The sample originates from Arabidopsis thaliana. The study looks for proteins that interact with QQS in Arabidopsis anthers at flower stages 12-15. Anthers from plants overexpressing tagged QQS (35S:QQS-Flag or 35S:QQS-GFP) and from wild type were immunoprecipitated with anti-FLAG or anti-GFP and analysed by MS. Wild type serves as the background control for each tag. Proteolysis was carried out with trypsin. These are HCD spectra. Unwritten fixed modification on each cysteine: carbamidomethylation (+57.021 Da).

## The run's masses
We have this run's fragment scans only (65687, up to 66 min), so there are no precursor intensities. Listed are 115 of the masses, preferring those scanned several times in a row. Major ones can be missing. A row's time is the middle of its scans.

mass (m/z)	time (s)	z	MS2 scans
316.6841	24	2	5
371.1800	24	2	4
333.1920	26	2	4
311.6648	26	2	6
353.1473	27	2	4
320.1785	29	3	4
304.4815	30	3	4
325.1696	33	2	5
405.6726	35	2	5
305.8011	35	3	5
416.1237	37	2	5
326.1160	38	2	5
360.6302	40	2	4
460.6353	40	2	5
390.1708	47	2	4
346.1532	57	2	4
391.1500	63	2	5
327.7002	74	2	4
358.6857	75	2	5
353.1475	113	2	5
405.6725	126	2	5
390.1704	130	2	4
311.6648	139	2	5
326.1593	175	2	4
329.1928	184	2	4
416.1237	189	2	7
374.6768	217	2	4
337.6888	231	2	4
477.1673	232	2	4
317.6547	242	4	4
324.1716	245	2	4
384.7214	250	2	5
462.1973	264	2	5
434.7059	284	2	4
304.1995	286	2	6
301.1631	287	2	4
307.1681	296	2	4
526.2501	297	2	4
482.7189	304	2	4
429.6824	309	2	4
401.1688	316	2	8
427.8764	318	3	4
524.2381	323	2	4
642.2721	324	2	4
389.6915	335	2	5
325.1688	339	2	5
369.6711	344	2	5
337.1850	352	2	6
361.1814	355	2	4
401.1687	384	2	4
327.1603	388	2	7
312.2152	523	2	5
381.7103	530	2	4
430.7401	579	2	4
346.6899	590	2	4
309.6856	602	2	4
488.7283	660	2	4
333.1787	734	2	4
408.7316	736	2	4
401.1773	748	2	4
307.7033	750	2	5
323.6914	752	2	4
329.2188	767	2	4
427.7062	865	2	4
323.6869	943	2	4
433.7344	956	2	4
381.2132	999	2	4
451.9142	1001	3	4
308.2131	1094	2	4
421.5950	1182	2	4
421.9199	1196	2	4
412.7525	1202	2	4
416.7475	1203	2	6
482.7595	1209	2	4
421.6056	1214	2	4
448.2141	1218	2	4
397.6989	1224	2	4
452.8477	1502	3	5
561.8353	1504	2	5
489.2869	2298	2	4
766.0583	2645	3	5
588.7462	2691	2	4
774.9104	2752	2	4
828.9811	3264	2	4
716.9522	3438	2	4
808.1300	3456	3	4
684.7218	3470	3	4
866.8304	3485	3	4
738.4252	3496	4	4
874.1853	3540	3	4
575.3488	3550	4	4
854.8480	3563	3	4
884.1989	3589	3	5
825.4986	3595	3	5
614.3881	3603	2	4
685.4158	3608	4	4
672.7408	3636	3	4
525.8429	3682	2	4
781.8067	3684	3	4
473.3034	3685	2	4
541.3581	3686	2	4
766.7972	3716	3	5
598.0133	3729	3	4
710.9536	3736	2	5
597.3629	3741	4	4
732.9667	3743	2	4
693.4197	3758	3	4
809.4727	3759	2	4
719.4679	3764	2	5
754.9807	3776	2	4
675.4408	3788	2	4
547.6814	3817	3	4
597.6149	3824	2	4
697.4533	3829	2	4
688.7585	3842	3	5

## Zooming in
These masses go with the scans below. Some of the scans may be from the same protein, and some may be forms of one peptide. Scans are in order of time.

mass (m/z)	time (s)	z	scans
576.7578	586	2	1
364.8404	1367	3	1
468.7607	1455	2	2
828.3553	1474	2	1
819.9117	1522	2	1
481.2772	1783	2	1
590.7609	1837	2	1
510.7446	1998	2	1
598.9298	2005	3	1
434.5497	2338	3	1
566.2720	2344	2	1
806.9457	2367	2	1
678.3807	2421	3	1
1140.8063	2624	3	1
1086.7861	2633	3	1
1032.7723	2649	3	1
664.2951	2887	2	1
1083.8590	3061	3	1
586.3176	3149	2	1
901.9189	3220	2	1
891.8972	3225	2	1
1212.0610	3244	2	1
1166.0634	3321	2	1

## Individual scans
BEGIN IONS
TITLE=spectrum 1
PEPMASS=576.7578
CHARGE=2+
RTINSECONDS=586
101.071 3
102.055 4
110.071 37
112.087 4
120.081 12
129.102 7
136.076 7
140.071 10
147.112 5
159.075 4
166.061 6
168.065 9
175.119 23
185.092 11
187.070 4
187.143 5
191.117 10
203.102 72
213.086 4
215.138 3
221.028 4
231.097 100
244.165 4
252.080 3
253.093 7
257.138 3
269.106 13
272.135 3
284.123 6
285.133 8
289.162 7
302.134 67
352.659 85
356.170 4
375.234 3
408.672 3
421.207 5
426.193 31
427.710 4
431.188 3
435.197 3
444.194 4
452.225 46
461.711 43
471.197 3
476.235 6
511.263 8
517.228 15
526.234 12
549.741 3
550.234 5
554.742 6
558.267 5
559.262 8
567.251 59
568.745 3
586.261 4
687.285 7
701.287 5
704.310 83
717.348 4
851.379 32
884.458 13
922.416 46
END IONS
Top hit: TEAFHDYNR (99%)
Assignments: 102.055 Imm-E | 110.071 Imm-H | 112.087 Imm-R-NH3 | 120.081 Imm-F | 136.076 Imm-Y | 175.119 y1 | 203.102 a2 | 213.086 b2-H2O | 231.097 b2 | 253.093 int HD | 257.138 int FH-CO | 272.135 y2-NH3 | 284.123 b3-H2O | 285.133 int FH | 289.162 y2 | 302.134 b3 | 352.659 y5^2 | 356.170 int AFH | 426.193 y6^2 | 431.188 b4-H2O | 435.197 y3-NH3 | 452.225 y3 | 461.711 y7^2 | 471.197 int AFHD | 517.228 y8-H2O^2 | 526.234 y8^2 | 558.267 a5 | 567.251 y4 | 586.261 b5 | 687.285 y5-NH3 | 701.287 b6 | 704.310 y5 | 851.379 y6 | 922.416 y7

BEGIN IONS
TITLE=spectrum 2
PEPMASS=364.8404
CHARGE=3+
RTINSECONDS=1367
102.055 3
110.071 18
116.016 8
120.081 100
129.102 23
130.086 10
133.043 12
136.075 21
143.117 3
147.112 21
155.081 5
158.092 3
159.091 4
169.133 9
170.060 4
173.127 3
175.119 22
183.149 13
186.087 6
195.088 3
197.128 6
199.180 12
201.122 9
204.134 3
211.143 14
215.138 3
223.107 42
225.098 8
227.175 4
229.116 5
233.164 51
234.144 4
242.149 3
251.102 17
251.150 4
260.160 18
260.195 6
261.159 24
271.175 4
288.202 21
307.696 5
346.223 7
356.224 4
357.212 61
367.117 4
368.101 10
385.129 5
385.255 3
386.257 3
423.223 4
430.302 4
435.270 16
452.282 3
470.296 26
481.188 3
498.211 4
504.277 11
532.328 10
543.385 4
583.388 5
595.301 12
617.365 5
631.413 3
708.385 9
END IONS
Top hit: CSHLCFLR (99%)
Assignments: 110.071 Imm-H | 120.081 Imm-F | 133.043 a1 | 158.092 y1-NH3 | 175.119 y1 | 271.175 y2-NH3 | 288.202 y2 | 367.117 b3-H2O | 385.129 b3 | 423.223 y6^2 | 435.270 y3 | 498.211 b4 | 595.301 y4 | 708.385 y5

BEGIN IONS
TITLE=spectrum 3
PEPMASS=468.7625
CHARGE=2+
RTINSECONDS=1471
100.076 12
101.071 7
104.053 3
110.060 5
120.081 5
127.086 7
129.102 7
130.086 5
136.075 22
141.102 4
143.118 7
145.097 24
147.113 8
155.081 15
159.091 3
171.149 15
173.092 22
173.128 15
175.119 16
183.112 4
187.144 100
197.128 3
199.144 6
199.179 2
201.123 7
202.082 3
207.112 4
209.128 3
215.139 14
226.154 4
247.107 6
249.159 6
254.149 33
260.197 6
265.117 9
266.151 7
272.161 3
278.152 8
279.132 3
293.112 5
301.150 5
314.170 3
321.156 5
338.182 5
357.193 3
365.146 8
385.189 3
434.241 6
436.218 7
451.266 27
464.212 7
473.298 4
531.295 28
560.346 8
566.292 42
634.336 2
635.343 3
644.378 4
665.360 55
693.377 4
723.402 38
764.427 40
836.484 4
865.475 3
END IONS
Top hit: ATVVDLYR (99%)
Assignments: 136.075 Imm-Y | 145.097 a2 | 155.081 b2-H2O | 171.149 int VV-CO | 173.092 b2 | 173.128 int TV-CO | 175.119 y1 | 183.112 int TV-H2O | 199.144 int VV | 201.123 int TV | 254.149 b3-H2O | 272.161 b3 | 314.170 int VVD | 321.156 y2-NH3 | 338.182 y2 | 434.241 y3-NH3 | 451.266 y3 | 566.292 y4 | 665.360 y5 | 764.427 y6 | 865.475 y7

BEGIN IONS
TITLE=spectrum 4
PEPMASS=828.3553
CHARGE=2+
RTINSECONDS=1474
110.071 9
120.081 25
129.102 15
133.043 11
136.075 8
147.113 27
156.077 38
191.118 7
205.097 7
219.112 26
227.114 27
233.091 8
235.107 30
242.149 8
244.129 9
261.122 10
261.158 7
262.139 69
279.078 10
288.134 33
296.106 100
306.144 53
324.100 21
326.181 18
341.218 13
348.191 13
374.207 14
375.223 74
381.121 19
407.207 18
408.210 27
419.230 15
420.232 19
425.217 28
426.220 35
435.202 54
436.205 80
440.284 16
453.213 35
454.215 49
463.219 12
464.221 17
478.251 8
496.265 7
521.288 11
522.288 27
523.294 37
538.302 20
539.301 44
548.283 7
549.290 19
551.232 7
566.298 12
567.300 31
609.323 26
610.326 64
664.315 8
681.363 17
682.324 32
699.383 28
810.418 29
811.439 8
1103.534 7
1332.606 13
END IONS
Top hit: CYGGDSSTEPYIVAH (99%)
Assignments: 110.071 Imm-H | 133.043 a1 | 136.075 Imm-Y | 156.077 y1 | 227.114 y2 | 296.106 a2 | 324.100 b2 | 326.181 y3 | 374.207 int PYI | 381.121 b3 | 699.383 y6 | 810.418 y7-H2O | 1103.534 y10 | 1332.606 y13

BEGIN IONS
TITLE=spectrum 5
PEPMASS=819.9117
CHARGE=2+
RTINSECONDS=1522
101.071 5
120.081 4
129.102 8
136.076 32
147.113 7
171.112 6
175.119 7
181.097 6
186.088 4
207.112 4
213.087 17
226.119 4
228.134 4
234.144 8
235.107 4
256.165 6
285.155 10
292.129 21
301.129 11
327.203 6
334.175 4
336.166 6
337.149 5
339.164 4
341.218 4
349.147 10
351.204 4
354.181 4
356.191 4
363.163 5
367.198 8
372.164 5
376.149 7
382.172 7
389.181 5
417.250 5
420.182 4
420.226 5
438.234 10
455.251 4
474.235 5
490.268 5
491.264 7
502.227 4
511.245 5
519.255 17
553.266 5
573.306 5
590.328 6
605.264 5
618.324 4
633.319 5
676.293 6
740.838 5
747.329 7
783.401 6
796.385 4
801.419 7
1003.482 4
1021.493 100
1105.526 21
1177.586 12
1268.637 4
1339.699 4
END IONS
Top hit: VAYQGVPGAYSEAAAGK (99%)
Assignments: 101.071 Imm-Q | 129.102 y1-H2O | 136.076 Imm-Y | 147.113 y1 | 171.112 b2 | 226.119 int PGA | 285.155 int QGV | 292.129 int GAY | 334.175 b3 | 363.163 int AYQ | 389.181 int PGAY | 491.264 a5 | 502.227 b5-NH3 | 511.245 y11^2 | 519.255 b5 | 590.328 a6 | 618.324 b6 | 633.319 y7 | 796.385 y8 | 1003.482 y11-H2O | 1021.493 y11 | 1177.586 y13

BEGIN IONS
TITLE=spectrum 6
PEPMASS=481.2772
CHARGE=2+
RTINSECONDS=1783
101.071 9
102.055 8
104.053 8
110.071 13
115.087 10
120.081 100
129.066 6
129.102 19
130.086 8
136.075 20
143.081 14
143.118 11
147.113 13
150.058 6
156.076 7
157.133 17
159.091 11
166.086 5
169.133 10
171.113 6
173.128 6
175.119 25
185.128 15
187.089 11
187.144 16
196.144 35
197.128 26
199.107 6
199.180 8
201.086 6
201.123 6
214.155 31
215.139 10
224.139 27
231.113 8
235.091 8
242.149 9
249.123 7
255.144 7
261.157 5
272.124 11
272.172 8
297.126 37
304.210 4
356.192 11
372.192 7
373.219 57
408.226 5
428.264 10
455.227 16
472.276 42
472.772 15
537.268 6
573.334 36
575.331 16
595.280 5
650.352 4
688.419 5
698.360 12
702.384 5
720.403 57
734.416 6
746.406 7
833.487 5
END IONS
Top hit: QLFTVPTR (98%)
Assignments: 101.071 a1 | 120.081 Imm-F | 169.133 int VP-CO | 171.113 int PT-CO | 173.128 int TV-CO | 175.119 y1 | 197.128 int VP | 199.107 int PT | 201.123 int TV | 214.155 a2 | 224.139 b2-H2O | 231.113 int FT-H2O | 242.149 b2 | 249.123 int FT | 356.192 y3-NH3 | 372.192 b3-NH3 | 373.219 y3 | 573.334 y5 | 720.403 y6 | 833.487 y7

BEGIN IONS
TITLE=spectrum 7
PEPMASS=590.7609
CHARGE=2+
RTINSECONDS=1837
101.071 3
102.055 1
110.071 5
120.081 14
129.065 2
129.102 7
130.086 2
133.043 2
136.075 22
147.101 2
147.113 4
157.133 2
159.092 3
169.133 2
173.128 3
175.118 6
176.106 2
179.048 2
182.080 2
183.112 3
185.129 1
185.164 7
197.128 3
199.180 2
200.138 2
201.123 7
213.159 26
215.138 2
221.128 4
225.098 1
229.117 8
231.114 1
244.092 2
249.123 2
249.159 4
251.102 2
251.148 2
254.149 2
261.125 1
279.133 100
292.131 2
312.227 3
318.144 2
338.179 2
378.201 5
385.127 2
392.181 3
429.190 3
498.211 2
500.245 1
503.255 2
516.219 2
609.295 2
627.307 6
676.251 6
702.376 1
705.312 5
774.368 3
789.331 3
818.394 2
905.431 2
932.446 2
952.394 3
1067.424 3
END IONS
Top hit: IDYLCSHLC (99%)
Assignments: 110.071 Imm-H | 133.043 Imm-C(cam) | 136.075 Imm-Y | 179.048 y1 | 201.123 a2 | 229.117 b2 | 292.131 y2 | 338.179 int SHL | 385.127 int CSH | 392.181 b3 | 429.190 y3 | 498.211 y4-H2O | 516.219 y4 | 676.251 y5 | 789.331 y6 | 952.394 y7 | 1067.424 y8

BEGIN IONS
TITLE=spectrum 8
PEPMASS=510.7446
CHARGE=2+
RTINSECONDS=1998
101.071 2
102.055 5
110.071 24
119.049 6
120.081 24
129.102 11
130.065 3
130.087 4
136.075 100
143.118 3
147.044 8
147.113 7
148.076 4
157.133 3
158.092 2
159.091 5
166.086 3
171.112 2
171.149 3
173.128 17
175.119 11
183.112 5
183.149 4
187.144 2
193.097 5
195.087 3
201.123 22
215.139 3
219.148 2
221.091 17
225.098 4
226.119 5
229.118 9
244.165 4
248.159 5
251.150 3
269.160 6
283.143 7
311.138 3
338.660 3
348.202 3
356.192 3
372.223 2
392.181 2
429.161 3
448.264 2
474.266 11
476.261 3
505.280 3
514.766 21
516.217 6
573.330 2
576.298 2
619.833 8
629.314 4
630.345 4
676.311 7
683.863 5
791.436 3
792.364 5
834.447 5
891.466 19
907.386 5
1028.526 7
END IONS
Compared with scan 7, this peptide measures about 160.03 Da lighter. Shared peaks include scan 7's b2 and b3. Moved by the same mass: that scan's y3 to 269.160 (y2 here), y4 to 356.192 (y3 here), y5 to 516.217 (y4 here), y6 to 629.314 (y5 here), y7 to 792.364 (y6 here).
Top hit: IDYLCSHL (90%)
Assignments: 110.071 Imm-H | 136.075 Imm-Y | 201.123 a2 | 229.118 b2 | 251.150 y2-H2O | 269.160 y2 | 356.192 y3 | 392.181 b3 | 516.217 y4 | 629.314 y5 | 792.364 y6 | 907.386 y7

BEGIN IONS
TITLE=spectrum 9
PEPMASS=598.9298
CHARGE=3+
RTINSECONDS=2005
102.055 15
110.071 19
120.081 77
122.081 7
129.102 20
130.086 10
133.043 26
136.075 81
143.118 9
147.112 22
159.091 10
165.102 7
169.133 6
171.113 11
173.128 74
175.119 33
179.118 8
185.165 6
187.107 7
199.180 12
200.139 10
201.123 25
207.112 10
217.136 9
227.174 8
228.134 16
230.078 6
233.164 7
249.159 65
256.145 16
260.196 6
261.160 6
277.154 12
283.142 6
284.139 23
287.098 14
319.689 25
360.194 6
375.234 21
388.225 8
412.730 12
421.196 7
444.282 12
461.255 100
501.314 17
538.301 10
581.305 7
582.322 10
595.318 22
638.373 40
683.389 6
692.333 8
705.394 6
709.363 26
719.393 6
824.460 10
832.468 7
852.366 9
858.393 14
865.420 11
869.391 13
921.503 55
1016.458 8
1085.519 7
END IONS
Top hit: SLGDNYEFCNGYTVR (99%)
Assignments: 102.055 Imm-E | 120.081 Imm-F | 133.043 Imm-C(cam) | 136.075 Imm-Y | 173.128 a2 | 175.119 y1 | 179.118 y3-H2O^2 | 201.123 b2 | 287.098 int GDN | 375.234 y3 | 538.301 y4 | 595.318 y5 | 692.333 y6-NH3 | 709.363 y6 | 852.366 y7-NH3 | 869.391 y7 | 1016.458 y8

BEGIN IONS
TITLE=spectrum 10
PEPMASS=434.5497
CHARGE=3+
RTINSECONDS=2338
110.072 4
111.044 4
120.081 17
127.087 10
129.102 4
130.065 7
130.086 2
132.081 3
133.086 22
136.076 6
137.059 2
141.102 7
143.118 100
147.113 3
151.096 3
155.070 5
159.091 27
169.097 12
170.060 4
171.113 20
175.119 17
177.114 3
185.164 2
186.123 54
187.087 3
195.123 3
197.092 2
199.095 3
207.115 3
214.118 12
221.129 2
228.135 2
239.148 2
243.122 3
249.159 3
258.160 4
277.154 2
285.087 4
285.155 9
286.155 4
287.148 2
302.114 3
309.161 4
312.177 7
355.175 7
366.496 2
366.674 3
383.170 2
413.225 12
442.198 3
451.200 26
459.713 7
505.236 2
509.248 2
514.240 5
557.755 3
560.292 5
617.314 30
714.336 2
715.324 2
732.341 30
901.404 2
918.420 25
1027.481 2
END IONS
Top hit: GLNVWDGFTHR (99%)
Assignments: 110.072 Imm-H | 120.081 Imm-F | 143.118 a2 | 159.091 Imm-W | 171.113 b2 | 175.119 y1 | 186.123 int NV-CO | 207.115 y3^2 | 214.118 int NV | 228.135 int LN | 258.160 int VW-CO | 285.155 b3 | 286.155 int VW | 302.114 int WD | 309.161 y5^2 | 312.177 y2 | 366.674 y6^2 | 413.225 y3 | 451.200 y7-NH3^2 | 459.713 y7^2 | 509.248 y8^2 | 557.755 y9-NH3^2 | 560.292 y4 | 617.314 y5 | 714.336 y6-H2O | 732.341 y6 | 918.420 y7

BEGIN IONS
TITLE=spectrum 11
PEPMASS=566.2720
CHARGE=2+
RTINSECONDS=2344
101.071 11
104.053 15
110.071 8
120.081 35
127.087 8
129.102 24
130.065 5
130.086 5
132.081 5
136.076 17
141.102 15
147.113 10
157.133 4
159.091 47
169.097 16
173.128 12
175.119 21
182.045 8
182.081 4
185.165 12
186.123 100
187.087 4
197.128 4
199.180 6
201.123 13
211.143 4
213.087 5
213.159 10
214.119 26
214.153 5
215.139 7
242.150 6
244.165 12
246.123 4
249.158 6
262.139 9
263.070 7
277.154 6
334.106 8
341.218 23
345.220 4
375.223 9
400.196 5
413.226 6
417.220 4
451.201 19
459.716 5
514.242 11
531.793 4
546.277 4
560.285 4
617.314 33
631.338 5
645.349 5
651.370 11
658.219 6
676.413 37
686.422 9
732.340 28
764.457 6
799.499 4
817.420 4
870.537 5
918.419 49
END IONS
Relative to scan 10, this peptide measures about 170.10 Da lighter. Shared peaks include scan 10's y1, y3, y5, y6, y7 and y7^2.
Top hit: NVWDGFTHR (99%)
Assignments: 110.071 Imm-H | 120.081 Imm-F | 159.091 Imm-W | 175.119 y1 | 186.123 a2 | 214.119 b2 | 400.196 b3 | 413.226 y3 | 451.201 y7-NH3^2 | 459.716 y7^2 | 617.314 y5 | 732.340 y6 | 918.419 y7

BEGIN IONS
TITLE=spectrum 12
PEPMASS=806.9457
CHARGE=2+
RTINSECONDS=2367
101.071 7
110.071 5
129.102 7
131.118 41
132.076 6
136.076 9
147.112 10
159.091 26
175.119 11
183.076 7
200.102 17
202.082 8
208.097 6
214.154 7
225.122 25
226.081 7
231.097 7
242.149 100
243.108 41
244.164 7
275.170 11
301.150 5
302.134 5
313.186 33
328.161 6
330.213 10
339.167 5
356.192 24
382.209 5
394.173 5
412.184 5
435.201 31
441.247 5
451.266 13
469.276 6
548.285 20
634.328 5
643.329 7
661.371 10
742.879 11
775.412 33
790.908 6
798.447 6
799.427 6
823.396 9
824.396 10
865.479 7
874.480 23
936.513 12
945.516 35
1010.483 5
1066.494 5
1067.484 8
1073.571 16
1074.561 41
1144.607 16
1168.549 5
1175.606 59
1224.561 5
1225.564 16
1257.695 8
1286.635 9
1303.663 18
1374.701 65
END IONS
Relative to scan 3, this peptide measures about 676.37 Da heavier. Recurring here: that scan's y1, y3 and y7.
Top hit: NQLLAHATVVDLYR (99%)
Assignments: 101.071 Imm-Q | 110.071 Imm-H | 136.076 Imm-Y | 175.119 y1 | 226.081 b2-NH3 | 243.108 b2 | 339.167 b3-NH3 | 356.192 b3 | 451.266 y3 | 469.276 b4 | 548.285 y4-H2O | 865.479 y7 | 936.513 y8 | 1073.571 y9 | 1144.607 y10 | 1257.695 y11

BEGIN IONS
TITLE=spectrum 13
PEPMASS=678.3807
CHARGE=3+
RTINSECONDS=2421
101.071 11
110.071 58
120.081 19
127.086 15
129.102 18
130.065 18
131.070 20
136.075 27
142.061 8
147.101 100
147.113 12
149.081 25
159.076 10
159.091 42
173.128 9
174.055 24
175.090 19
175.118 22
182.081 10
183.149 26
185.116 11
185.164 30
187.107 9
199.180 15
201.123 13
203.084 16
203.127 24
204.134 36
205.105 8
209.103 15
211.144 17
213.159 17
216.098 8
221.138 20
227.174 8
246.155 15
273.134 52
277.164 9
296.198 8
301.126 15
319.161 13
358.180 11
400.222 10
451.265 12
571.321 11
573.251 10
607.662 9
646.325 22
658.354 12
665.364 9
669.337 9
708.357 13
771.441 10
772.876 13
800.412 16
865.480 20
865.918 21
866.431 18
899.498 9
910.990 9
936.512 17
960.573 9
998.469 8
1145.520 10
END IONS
Against scan 12, this peptide measures about 420.24 Da heavier. Shared peaks include that scan's y1, y3, y7 and y8.
Top hit: IVAHNQLLAHATVVDLYR (90%)
Assignments: 101.071 Imm-Q | 110.071 Imm-H | 136.075 Imm-Y | 175.118 y1 | 185.164 a2 | 213.159 b2 | 451.265 y3 | 607.662 y16^3 | 646.325 b6-NH3 | 665.364 y5 | 865.480 y7 | 910.990 y16^2 | 936.512 y8

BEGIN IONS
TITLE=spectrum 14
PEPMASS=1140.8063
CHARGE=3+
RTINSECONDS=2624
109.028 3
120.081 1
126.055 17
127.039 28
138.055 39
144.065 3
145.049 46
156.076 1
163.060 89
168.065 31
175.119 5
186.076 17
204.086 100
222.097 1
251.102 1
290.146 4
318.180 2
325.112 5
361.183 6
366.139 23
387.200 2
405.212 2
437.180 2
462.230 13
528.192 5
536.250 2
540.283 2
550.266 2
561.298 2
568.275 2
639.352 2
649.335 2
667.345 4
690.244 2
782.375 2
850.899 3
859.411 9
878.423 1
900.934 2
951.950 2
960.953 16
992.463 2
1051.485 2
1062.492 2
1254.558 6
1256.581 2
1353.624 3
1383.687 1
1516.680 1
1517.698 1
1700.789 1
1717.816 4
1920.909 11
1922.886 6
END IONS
Top hit: FGLSYVDFNN[+1702.5813]VTADR (90%)
Assignments: 120.081 Imm-F | 138.055 ox HexNAc fragment | 144.065 ox HexNAc fragment | 168.065 ox HexNAc-2H2O | 175.119 y1 | 186.076 ox HexNAc-H2O | 204.086 ox HexNAc | 251.102 int SY | 290.146 y2 | 318.180 b3 | 361.183 y3 | 366.139 ox HexHexNAc | 387.200 b4-H2O | 405.212 b4 | 462.230 y4 | 528.192 ox Hex2HexNAc | 540.283 a5 | 550.266 b5-H2O | 561.298 y5 | 568.275 b5 | 639.352 a6 | 649.335 b6-H2O | 667.345 b6 | 782.375 b7 | 859.411 Y0^2 | 960.953 Y1^2 | 1051.485 y9 | 1062.492 Y2^2 | 1717.816 Y0 | 1920.909 Y1

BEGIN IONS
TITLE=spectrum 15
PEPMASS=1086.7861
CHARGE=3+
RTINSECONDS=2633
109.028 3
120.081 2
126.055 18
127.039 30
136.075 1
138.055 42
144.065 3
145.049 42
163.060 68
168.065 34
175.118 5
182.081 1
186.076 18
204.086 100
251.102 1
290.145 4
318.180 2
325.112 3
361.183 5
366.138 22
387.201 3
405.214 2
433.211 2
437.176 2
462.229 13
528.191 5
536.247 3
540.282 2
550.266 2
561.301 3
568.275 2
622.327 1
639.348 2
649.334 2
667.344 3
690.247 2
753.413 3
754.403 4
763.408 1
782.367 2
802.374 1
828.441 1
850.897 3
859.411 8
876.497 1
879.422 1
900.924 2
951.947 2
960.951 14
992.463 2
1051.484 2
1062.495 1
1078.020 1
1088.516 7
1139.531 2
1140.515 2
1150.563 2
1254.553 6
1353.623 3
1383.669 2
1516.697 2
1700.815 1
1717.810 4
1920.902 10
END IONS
Top hit: FGLSYVDFNN[+1540.5285]VTADR (90%)
Assignments: 120.081 Imm-F | 136.075 Imm-Y | 138.055 ox HexNAc fragment | 144.065 ox HexNAc fragment | 168.065 ox HexNAc-2H2O | 175.118 y1 | 186.076 ox HexNAc-H2O | 204.086 ox HexNAc | 251.102 int SY | 290.145 y2 | 318.180 b3 | 361.183 y3 | 366.138 ox HexHexNAc | 387.201 b4-H2O | 405.214 b4 | 462.229 y4 | 528.191 ox Hex2HexNAc | 540.282 a5 | 550.266 b5-H2O | 561.301 y5 | 568.275 b5 | 639.348 a6 | 649.334 b6-H2O | 667.344 b6 | 782.367 b7 | 859.411 Y0^2 | 960.951 Y1^2 | 1051.484 y9 | 1062.495 Y2^2 | 1717.810 Y0 | 1920.902 Y1

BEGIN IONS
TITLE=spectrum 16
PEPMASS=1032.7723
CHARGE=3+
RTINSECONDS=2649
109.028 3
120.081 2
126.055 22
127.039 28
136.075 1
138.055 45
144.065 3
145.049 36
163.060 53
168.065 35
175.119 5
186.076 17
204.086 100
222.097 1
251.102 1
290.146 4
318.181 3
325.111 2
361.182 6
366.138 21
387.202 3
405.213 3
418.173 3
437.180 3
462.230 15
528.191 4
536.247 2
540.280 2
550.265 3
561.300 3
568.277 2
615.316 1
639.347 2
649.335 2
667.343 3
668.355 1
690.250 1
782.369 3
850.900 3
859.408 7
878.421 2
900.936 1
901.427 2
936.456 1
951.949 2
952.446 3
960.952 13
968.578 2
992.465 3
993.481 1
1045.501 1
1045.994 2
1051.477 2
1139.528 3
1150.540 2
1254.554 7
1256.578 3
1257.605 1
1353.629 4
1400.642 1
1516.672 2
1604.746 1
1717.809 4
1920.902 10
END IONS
Top hit: FGLSYVDFNN[+1378.4757]VTADR (90%)
Assignments: 120.081 Imm-F | 136.075 Imm-Y | 138.055 ox HexNAc fragment | 144.065 ox HexNAc fragment | 168.065 ox HexNAc-2H2O | 175.119 y1 | 186.076 ox HexNAc-H2O | 204.086 ox HexNAc | 251.102 int SY | 290.146 y2 | 318.181 b3 | 361.182 y3 | 366.138 ox HexHexNAc | 387.202 b4-H2O | 405.213 b4 | 462.230 y4 | 528.191 ox Hex2HexNAc | 540.280 a5 | 550.265 b5-H2O | 561.300 y5 | 568.277 b5 | 639.347 a6 | 649.335 b6-H2O | 667.343 b6 | 782.369 b7 | 859.408 Y0^2 | 936.456 y8 | 960.952 Y1^2 | 1051.477 y9 | 1150.540 y10 | 1400.642 y12 | 1717.809 Y0 | 1920.902 Y1

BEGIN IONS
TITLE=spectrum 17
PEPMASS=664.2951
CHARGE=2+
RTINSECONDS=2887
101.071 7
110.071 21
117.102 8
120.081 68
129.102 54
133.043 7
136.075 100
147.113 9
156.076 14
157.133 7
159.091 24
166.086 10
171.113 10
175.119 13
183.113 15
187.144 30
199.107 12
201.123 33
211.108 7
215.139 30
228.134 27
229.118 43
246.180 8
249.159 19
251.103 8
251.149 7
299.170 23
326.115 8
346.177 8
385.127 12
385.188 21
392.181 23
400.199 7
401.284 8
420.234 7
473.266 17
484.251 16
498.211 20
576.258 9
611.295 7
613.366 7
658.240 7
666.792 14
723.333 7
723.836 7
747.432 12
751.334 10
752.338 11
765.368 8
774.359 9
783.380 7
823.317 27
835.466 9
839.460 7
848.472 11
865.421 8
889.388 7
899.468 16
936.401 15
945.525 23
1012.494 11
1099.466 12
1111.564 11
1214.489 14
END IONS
Against scan 7, this peptide measures about 147.07 Da heavier. Shared peaks include that scan's b2 and b3. Moved by the same mass: scan 7's y1 to 326.115 (y2 here), y3 to 576.258 (y4 here), y5 to 823.317 (y6 here), y6 to 936.401 (y7 here), y7 to 1099.466 (y8 here).
Top hit: IDYLCSHLCF (99%)
Assignments: 110.071 Imm-H | 120.081 Imm-F | 133.043 Imm-C(cam) | 136.075 Imm-Y | 166.086 y1 | 201.123 a2 | 211.108 b2-H2O | 229.118 b2 | 326.115 y2 | 385.127 int CSH | 392.181 b3 | 498.211 int LCSH | 576.258 y4 | 823.317 y6 | 889.388 b7 | 936.401 y7 | 1099.466 y8 | 1214.489 y9

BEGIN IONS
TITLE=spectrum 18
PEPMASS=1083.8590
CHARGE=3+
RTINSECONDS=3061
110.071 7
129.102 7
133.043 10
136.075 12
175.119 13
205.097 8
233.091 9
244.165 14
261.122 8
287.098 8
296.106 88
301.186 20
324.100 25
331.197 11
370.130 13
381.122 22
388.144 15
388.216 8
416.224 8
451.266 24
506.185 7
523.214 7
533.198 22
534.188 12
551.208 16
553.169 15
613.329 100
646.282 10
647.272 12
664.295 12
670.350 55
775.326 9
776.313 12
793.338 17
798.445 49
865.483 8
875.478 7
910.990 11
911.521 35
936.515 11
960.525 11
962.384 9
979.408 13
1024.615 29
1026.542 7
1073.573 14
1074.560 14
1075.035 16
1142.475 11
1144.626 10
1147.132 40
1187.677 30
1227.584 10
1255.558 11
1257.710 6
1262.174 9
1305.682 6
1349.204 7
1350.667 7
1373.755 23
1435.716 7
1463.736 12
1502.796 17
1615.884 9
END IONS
Compared with scan 13, this peptide measures about 1216.43 Da heavier. Shared peaks include that scan's y1, y3, y7, y8 and y16^2.
Top hit: CYGGDSSTEPYIVAHNQLLAHATVVDLYR (99%)
Assignments: 110.071 Imm-H | 133.043 a1 | 136.075 Imm-Y | 175.119 y1 | 296.106 a2 | 324.100 b2 | 381.122 b3 | 451.266 y3 | 553.169 b5 | 865.483 y7 | 875.478 y15^2 | 910.990 y16^2 | 936.515 y8 | 960.525 y17^2 | 1073.573 y9 | 1144.626 y10 | 1147.132 y20^2 | 1257.710 y11 | 1262.174 y22^2 | 1305.682 y23^2 | 1349.204 y24^2 | 1463.736 y27^2

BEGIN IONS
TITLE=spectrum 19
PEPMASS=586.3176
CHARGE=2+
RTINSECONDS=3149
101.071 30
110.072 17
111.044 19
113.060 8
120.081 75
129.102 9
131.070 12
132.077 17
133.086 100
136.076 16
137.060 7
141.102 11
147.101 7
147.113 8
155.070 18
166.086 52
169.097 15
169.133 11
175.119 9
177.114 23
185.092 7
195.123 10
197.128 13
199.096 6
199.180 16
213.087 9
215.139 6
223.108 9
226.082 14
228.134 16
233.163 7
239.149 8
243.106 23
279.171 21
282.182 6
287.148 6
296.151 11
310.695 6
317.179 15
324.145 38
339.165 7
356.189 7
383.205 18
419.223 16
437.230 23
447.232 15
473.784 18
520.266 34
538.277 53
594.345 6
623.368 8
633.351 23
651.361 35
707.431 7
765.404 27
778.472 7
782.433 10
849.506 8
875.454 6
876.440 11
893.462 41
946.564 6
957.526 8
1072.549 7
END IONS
Top hit: HWITINQLF (99%)
Assignments: 101.071 Imm-Q | 110.072 Imm-H | 120.081 Imm-F | 166.086 y1 | 197.128 int IT-H2O | 215.139 int IT | 228.134 int IN | 243.106 int NQ | 279.171 y2 | 296.151 a2 | 317.179 b5-H2O^2 | 324.145 b2 | 383.205 b6^2 | 419.223 b3-H2O | 437.230 b3 | 447.232 b7^2 | 520.266 b4-H2O | 538.277 b4 | 623.368 a5 | 633.351 b5-H2O | 651.361 b5 | 765.404 b6 | 875.454 b7-H2O | 876.440 b7-NH3 | 893.462 b7

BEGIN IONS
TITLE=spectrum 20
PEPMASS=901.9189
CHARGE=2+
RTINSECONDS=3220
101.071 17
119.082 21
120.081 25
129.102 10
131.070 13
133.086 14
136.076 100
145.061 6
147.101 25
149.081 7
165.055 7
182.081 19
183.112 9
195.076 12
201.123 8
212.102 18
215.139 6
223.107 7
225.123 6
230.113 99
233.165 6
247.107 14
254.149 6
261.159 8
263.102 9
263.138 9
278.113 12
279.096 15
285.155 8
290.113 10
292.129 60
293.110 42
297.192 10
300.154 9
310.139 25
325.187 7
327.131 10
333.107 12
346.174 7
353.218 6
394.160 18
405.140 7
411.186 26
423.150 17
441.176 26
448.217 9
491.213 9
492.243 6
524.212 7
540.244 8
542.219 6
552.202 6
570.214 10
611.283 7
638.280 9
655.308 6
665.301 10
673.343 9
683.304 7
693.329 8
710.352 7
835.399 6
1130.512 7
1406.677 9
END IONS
Top hit: GSYDFLGLNYYVTQY (99%)
Assignments: 101.071 Imm-Q | 120.081 Imm-F | 136.076 Imm-Y | 145.061 b2 | 182.081 y1 | 285.155 int GLN | 290.113 b3-H2O | 292.129 y2-H2O | 293.110 y2-NH3 | 310.139 y2 | 394.160 y3-NH3 | 405.140 b4-H2O | 411.186 y3 | 423.150 b4 | 441.176 int NYY | 448.217 int GLNY | 492.243 y4-H2O | 540.244 int NYYV | 552.202 b5-H2O | 570.214 b5 | 655.308 y5-H2O | 683.304 b6 | 835.399 b8-H2O | 1130.512 b10

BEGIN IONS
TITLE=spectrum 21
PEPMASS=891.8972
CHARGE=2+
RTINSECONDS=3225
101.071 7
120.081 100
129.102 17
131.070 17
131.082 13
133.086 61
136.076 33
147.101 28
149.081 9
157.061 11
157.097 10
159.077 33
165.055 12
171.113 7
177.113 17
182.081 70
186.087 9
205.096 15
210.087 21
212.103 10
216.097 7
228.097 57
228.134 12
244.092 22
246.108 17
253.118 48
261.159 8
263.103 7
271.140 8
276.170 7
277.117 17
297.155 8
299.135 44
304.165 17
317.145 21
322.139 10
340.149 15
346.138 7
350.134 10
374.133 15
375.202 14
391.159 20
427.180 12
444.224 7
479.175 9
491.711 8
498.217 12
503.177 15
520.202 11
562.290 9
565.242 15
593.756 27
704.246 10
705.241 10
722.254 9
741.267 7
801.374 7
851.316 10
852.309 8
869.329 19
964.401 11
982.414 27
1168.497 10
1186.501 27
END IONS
Top hit: QDFESDFIFGVASSAY (99%)
Assignments: 101.071 a1 | 120.081 Imm-F | 129.102 int GV-CO | 131.082 int AS-CO | 136.076 Imm-Y | 157.097 int GV | 159.077 int AS | 171.113 int VA | 182.081 y1 | 205.096 int FG | 216.097 a2 | 228.097 int ASS-H2O | 228.134 int GVA | 244.092 b2 | 246.108 int ASS | 253.118 y2 | 261.159 int FI | 263.103 int DF | 277.117 int FE | 304.165 int FGV | 317.145 int ASSA | 322.139 y3-H2O | 340.149 y3 | 350.134 int SDF | 374.133 b3-NH3 | 375.202 int FGVA | 391.159 b3 | 427.180 y4 | 479.175 int DFES | 498.217 y5 | 503.177 b4-NH3 | 520.202 b4 | 704.246 b6-H2O | 705.241 b6-NH3 | 722.254 b6 | 801.374 y8 | 851.316 b7-H2O | 852.309 b7-NH3 | 869.329 b7 | 964.401 b8-H2O | 982.414 b8 | 1168.497 b10-H2O | 1186.501 b10

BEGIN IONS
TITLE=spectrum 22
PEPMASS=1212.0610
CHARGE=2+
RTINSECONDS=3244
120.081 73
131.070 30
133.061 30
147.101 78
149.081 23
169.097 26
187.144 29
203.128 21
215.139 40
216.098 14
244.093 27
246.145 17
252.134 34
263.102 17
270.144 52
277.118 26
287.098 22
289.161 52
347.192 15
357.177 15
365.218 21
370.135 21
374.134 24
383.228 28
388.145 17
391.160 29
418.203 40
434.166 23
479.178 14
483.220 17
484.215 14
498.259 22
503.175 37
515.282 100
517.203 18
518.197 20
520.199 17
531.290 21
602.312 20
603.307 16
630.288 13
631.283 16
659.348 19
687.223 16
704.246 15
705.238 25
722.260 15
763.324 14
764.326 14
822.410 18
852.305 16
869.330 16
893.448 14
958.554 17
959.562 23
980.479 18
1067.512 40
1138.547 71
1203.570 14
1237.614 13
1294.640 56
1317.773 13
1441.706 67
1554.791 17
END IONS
Compared with scan 21, the neutral mass is about 640.33 Da heavier. Shared peaks include that scan's b2, b3, b4, b6 and b7. Shifted by that mass: scan 21's y1 to 822.410 (y7 here), y2 to 893.448 (y8 here), y3 to 980.479 (y9 here), y4 to 1067.512 (y10 here), y5 to 1138.547 (y11 here).
Top hit: QDFESDFIFGVASSAYQIEGGR (99%)
Assignments: 120.081 Imm-F | 216.098 a2 | 244.093 b2 | 263.102 int DF | 277.118 int FE | 289.161 y3 | 357.177 int IEGG | 374.134 b3-NH3 | 391.160 b3 | 418.203 y4 | 479.178 int DFES | 503.175 b4-NH3 | 520.199 b4 | 531.290 y5 | 659.348 y6 | 704.246 b6-H2O | 705.238 b6-NH3 | 722.260 b6 | 822.410 y7 | 852.305 b7-NH3 | 869.330 b7 | 893.448 y8 | 980.479 y9 | 1067.512 y10 | 1138.547 y11 | 1237.614 y12 | 1294.640 y13 | 1441.706 y14 | 1554.791 y15

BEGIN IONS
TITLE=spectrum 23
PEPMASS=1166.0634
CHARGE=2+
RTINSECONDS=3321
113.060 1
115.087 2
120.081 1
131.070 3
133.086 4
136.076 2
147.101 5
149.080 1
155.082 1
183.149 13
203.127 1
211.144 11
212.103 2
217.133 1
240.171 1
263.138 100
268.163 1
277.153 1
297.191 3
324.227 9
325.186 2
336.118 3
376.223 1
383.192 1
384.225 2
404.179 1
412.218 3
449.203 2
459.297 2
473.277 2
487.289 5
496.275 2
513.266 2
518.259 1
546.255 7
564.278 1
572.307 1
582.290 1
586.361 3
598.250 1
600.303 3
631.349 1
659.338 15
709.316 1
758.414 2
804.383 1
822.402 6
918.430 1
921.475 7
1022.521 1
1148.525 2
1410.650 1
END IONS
Top hit: YGDPLIYVTENGFSTSGGPIPF (90%)
Assignments: 120.081 Imm-F | 136.076 Imm-Y | 155.082 int GP | 183.149 int PL-CO | 211.144 int PL | 212.103 int GGP | 263.138 y2 | 268.163 int GPI | 277.153 int IY | 324.227 int PLI | 325.186 int GGPI | 336.118 b3 | 376.223 y3 | 383.192 int GDPL | 473.277 y4 | 487.289 int PLIY | 518.259 a5 | 546.255 b5 | 586.361 int PLIYV | 659.338 b6 | 822.402 b7 | 921.475 b8 | 1022.521 b9 | 1410.650 y14

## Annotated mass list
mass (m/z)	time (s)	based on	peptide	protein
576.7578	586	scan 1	TEAFHDYNR	TGG2
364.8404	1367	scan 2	CSHLCFLR	TGG2
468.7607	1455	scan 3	ATVVDLYR	TGG2
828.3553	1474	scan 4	CYGGDSSTEPYIVAH	TGG2
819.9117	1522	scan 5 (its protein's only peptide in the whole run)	VAYQGVPGAYSEAAAGK	ADT3 (or a close relative) (rests on one peptide)
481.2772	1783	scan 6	QLFTVPTR	TGG2
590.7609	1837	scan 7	IDYLCSHLC	TGG2 (or a close relative)
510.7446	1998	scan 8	IDYLCSHL	TGG2 (or a close relative)
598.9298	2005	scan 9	SLGDNYEFCNGYTVR	TGG2
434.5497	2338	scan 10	GLNVWDGFTHR	TGG2 (or a close relative)
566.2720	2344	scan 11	NVWDGFTHR	TGG2 (or a close relative)
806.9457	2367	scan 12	NQLLAHATVVDLYR	TGG2
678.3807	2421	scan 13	IVAHNQLLAHATVVDLYR	TGG2
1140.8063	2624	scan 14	FGLSYVDFNN[+1702.5813]VTADR	TGG2
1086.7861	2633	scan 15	FGLSYVDFNN[+1540.5285]VTADR	TGG2
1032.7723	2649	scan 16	FGLSYVDFNN[+1378.4757]VTADR	TGG2
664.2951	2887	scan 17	IDYLCSHLCF	TGG2 (or a close relative)
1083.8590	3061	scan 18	CYGGDSSTEPYIVAHNQLLAHATVVDLYR	TGG2
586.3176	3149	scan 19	HWITINQLF	TGG2
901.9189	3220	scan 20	GSYDFLGLNYYVTQY	TGG2 (or a close relative)
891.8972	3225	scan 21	QDFESDFIFGVASSAY	TGG2
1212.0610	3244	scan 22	QDFESDFIFGVASSAYQIEGGR	TGG2
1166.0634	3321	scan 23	YGDPLIYVTENGFSTSGGPIPF	TGG2

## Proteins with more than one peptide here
- Scans 1, 2, 3, 4, 6, 7, 8, 9, 10, 11, 12, 13, 14, 15, 16, 17, 18, 19, 20, 21, 22 and 23: 20 peptides of Myrosinase 2 (TGG2, Q9C5C2). These scans cover residues 53-74, 77-87, 211-224, 244-272, 349-363, 421-463 and 480-509 of its 547 residues. 6 of the peptides could also come from a close relative.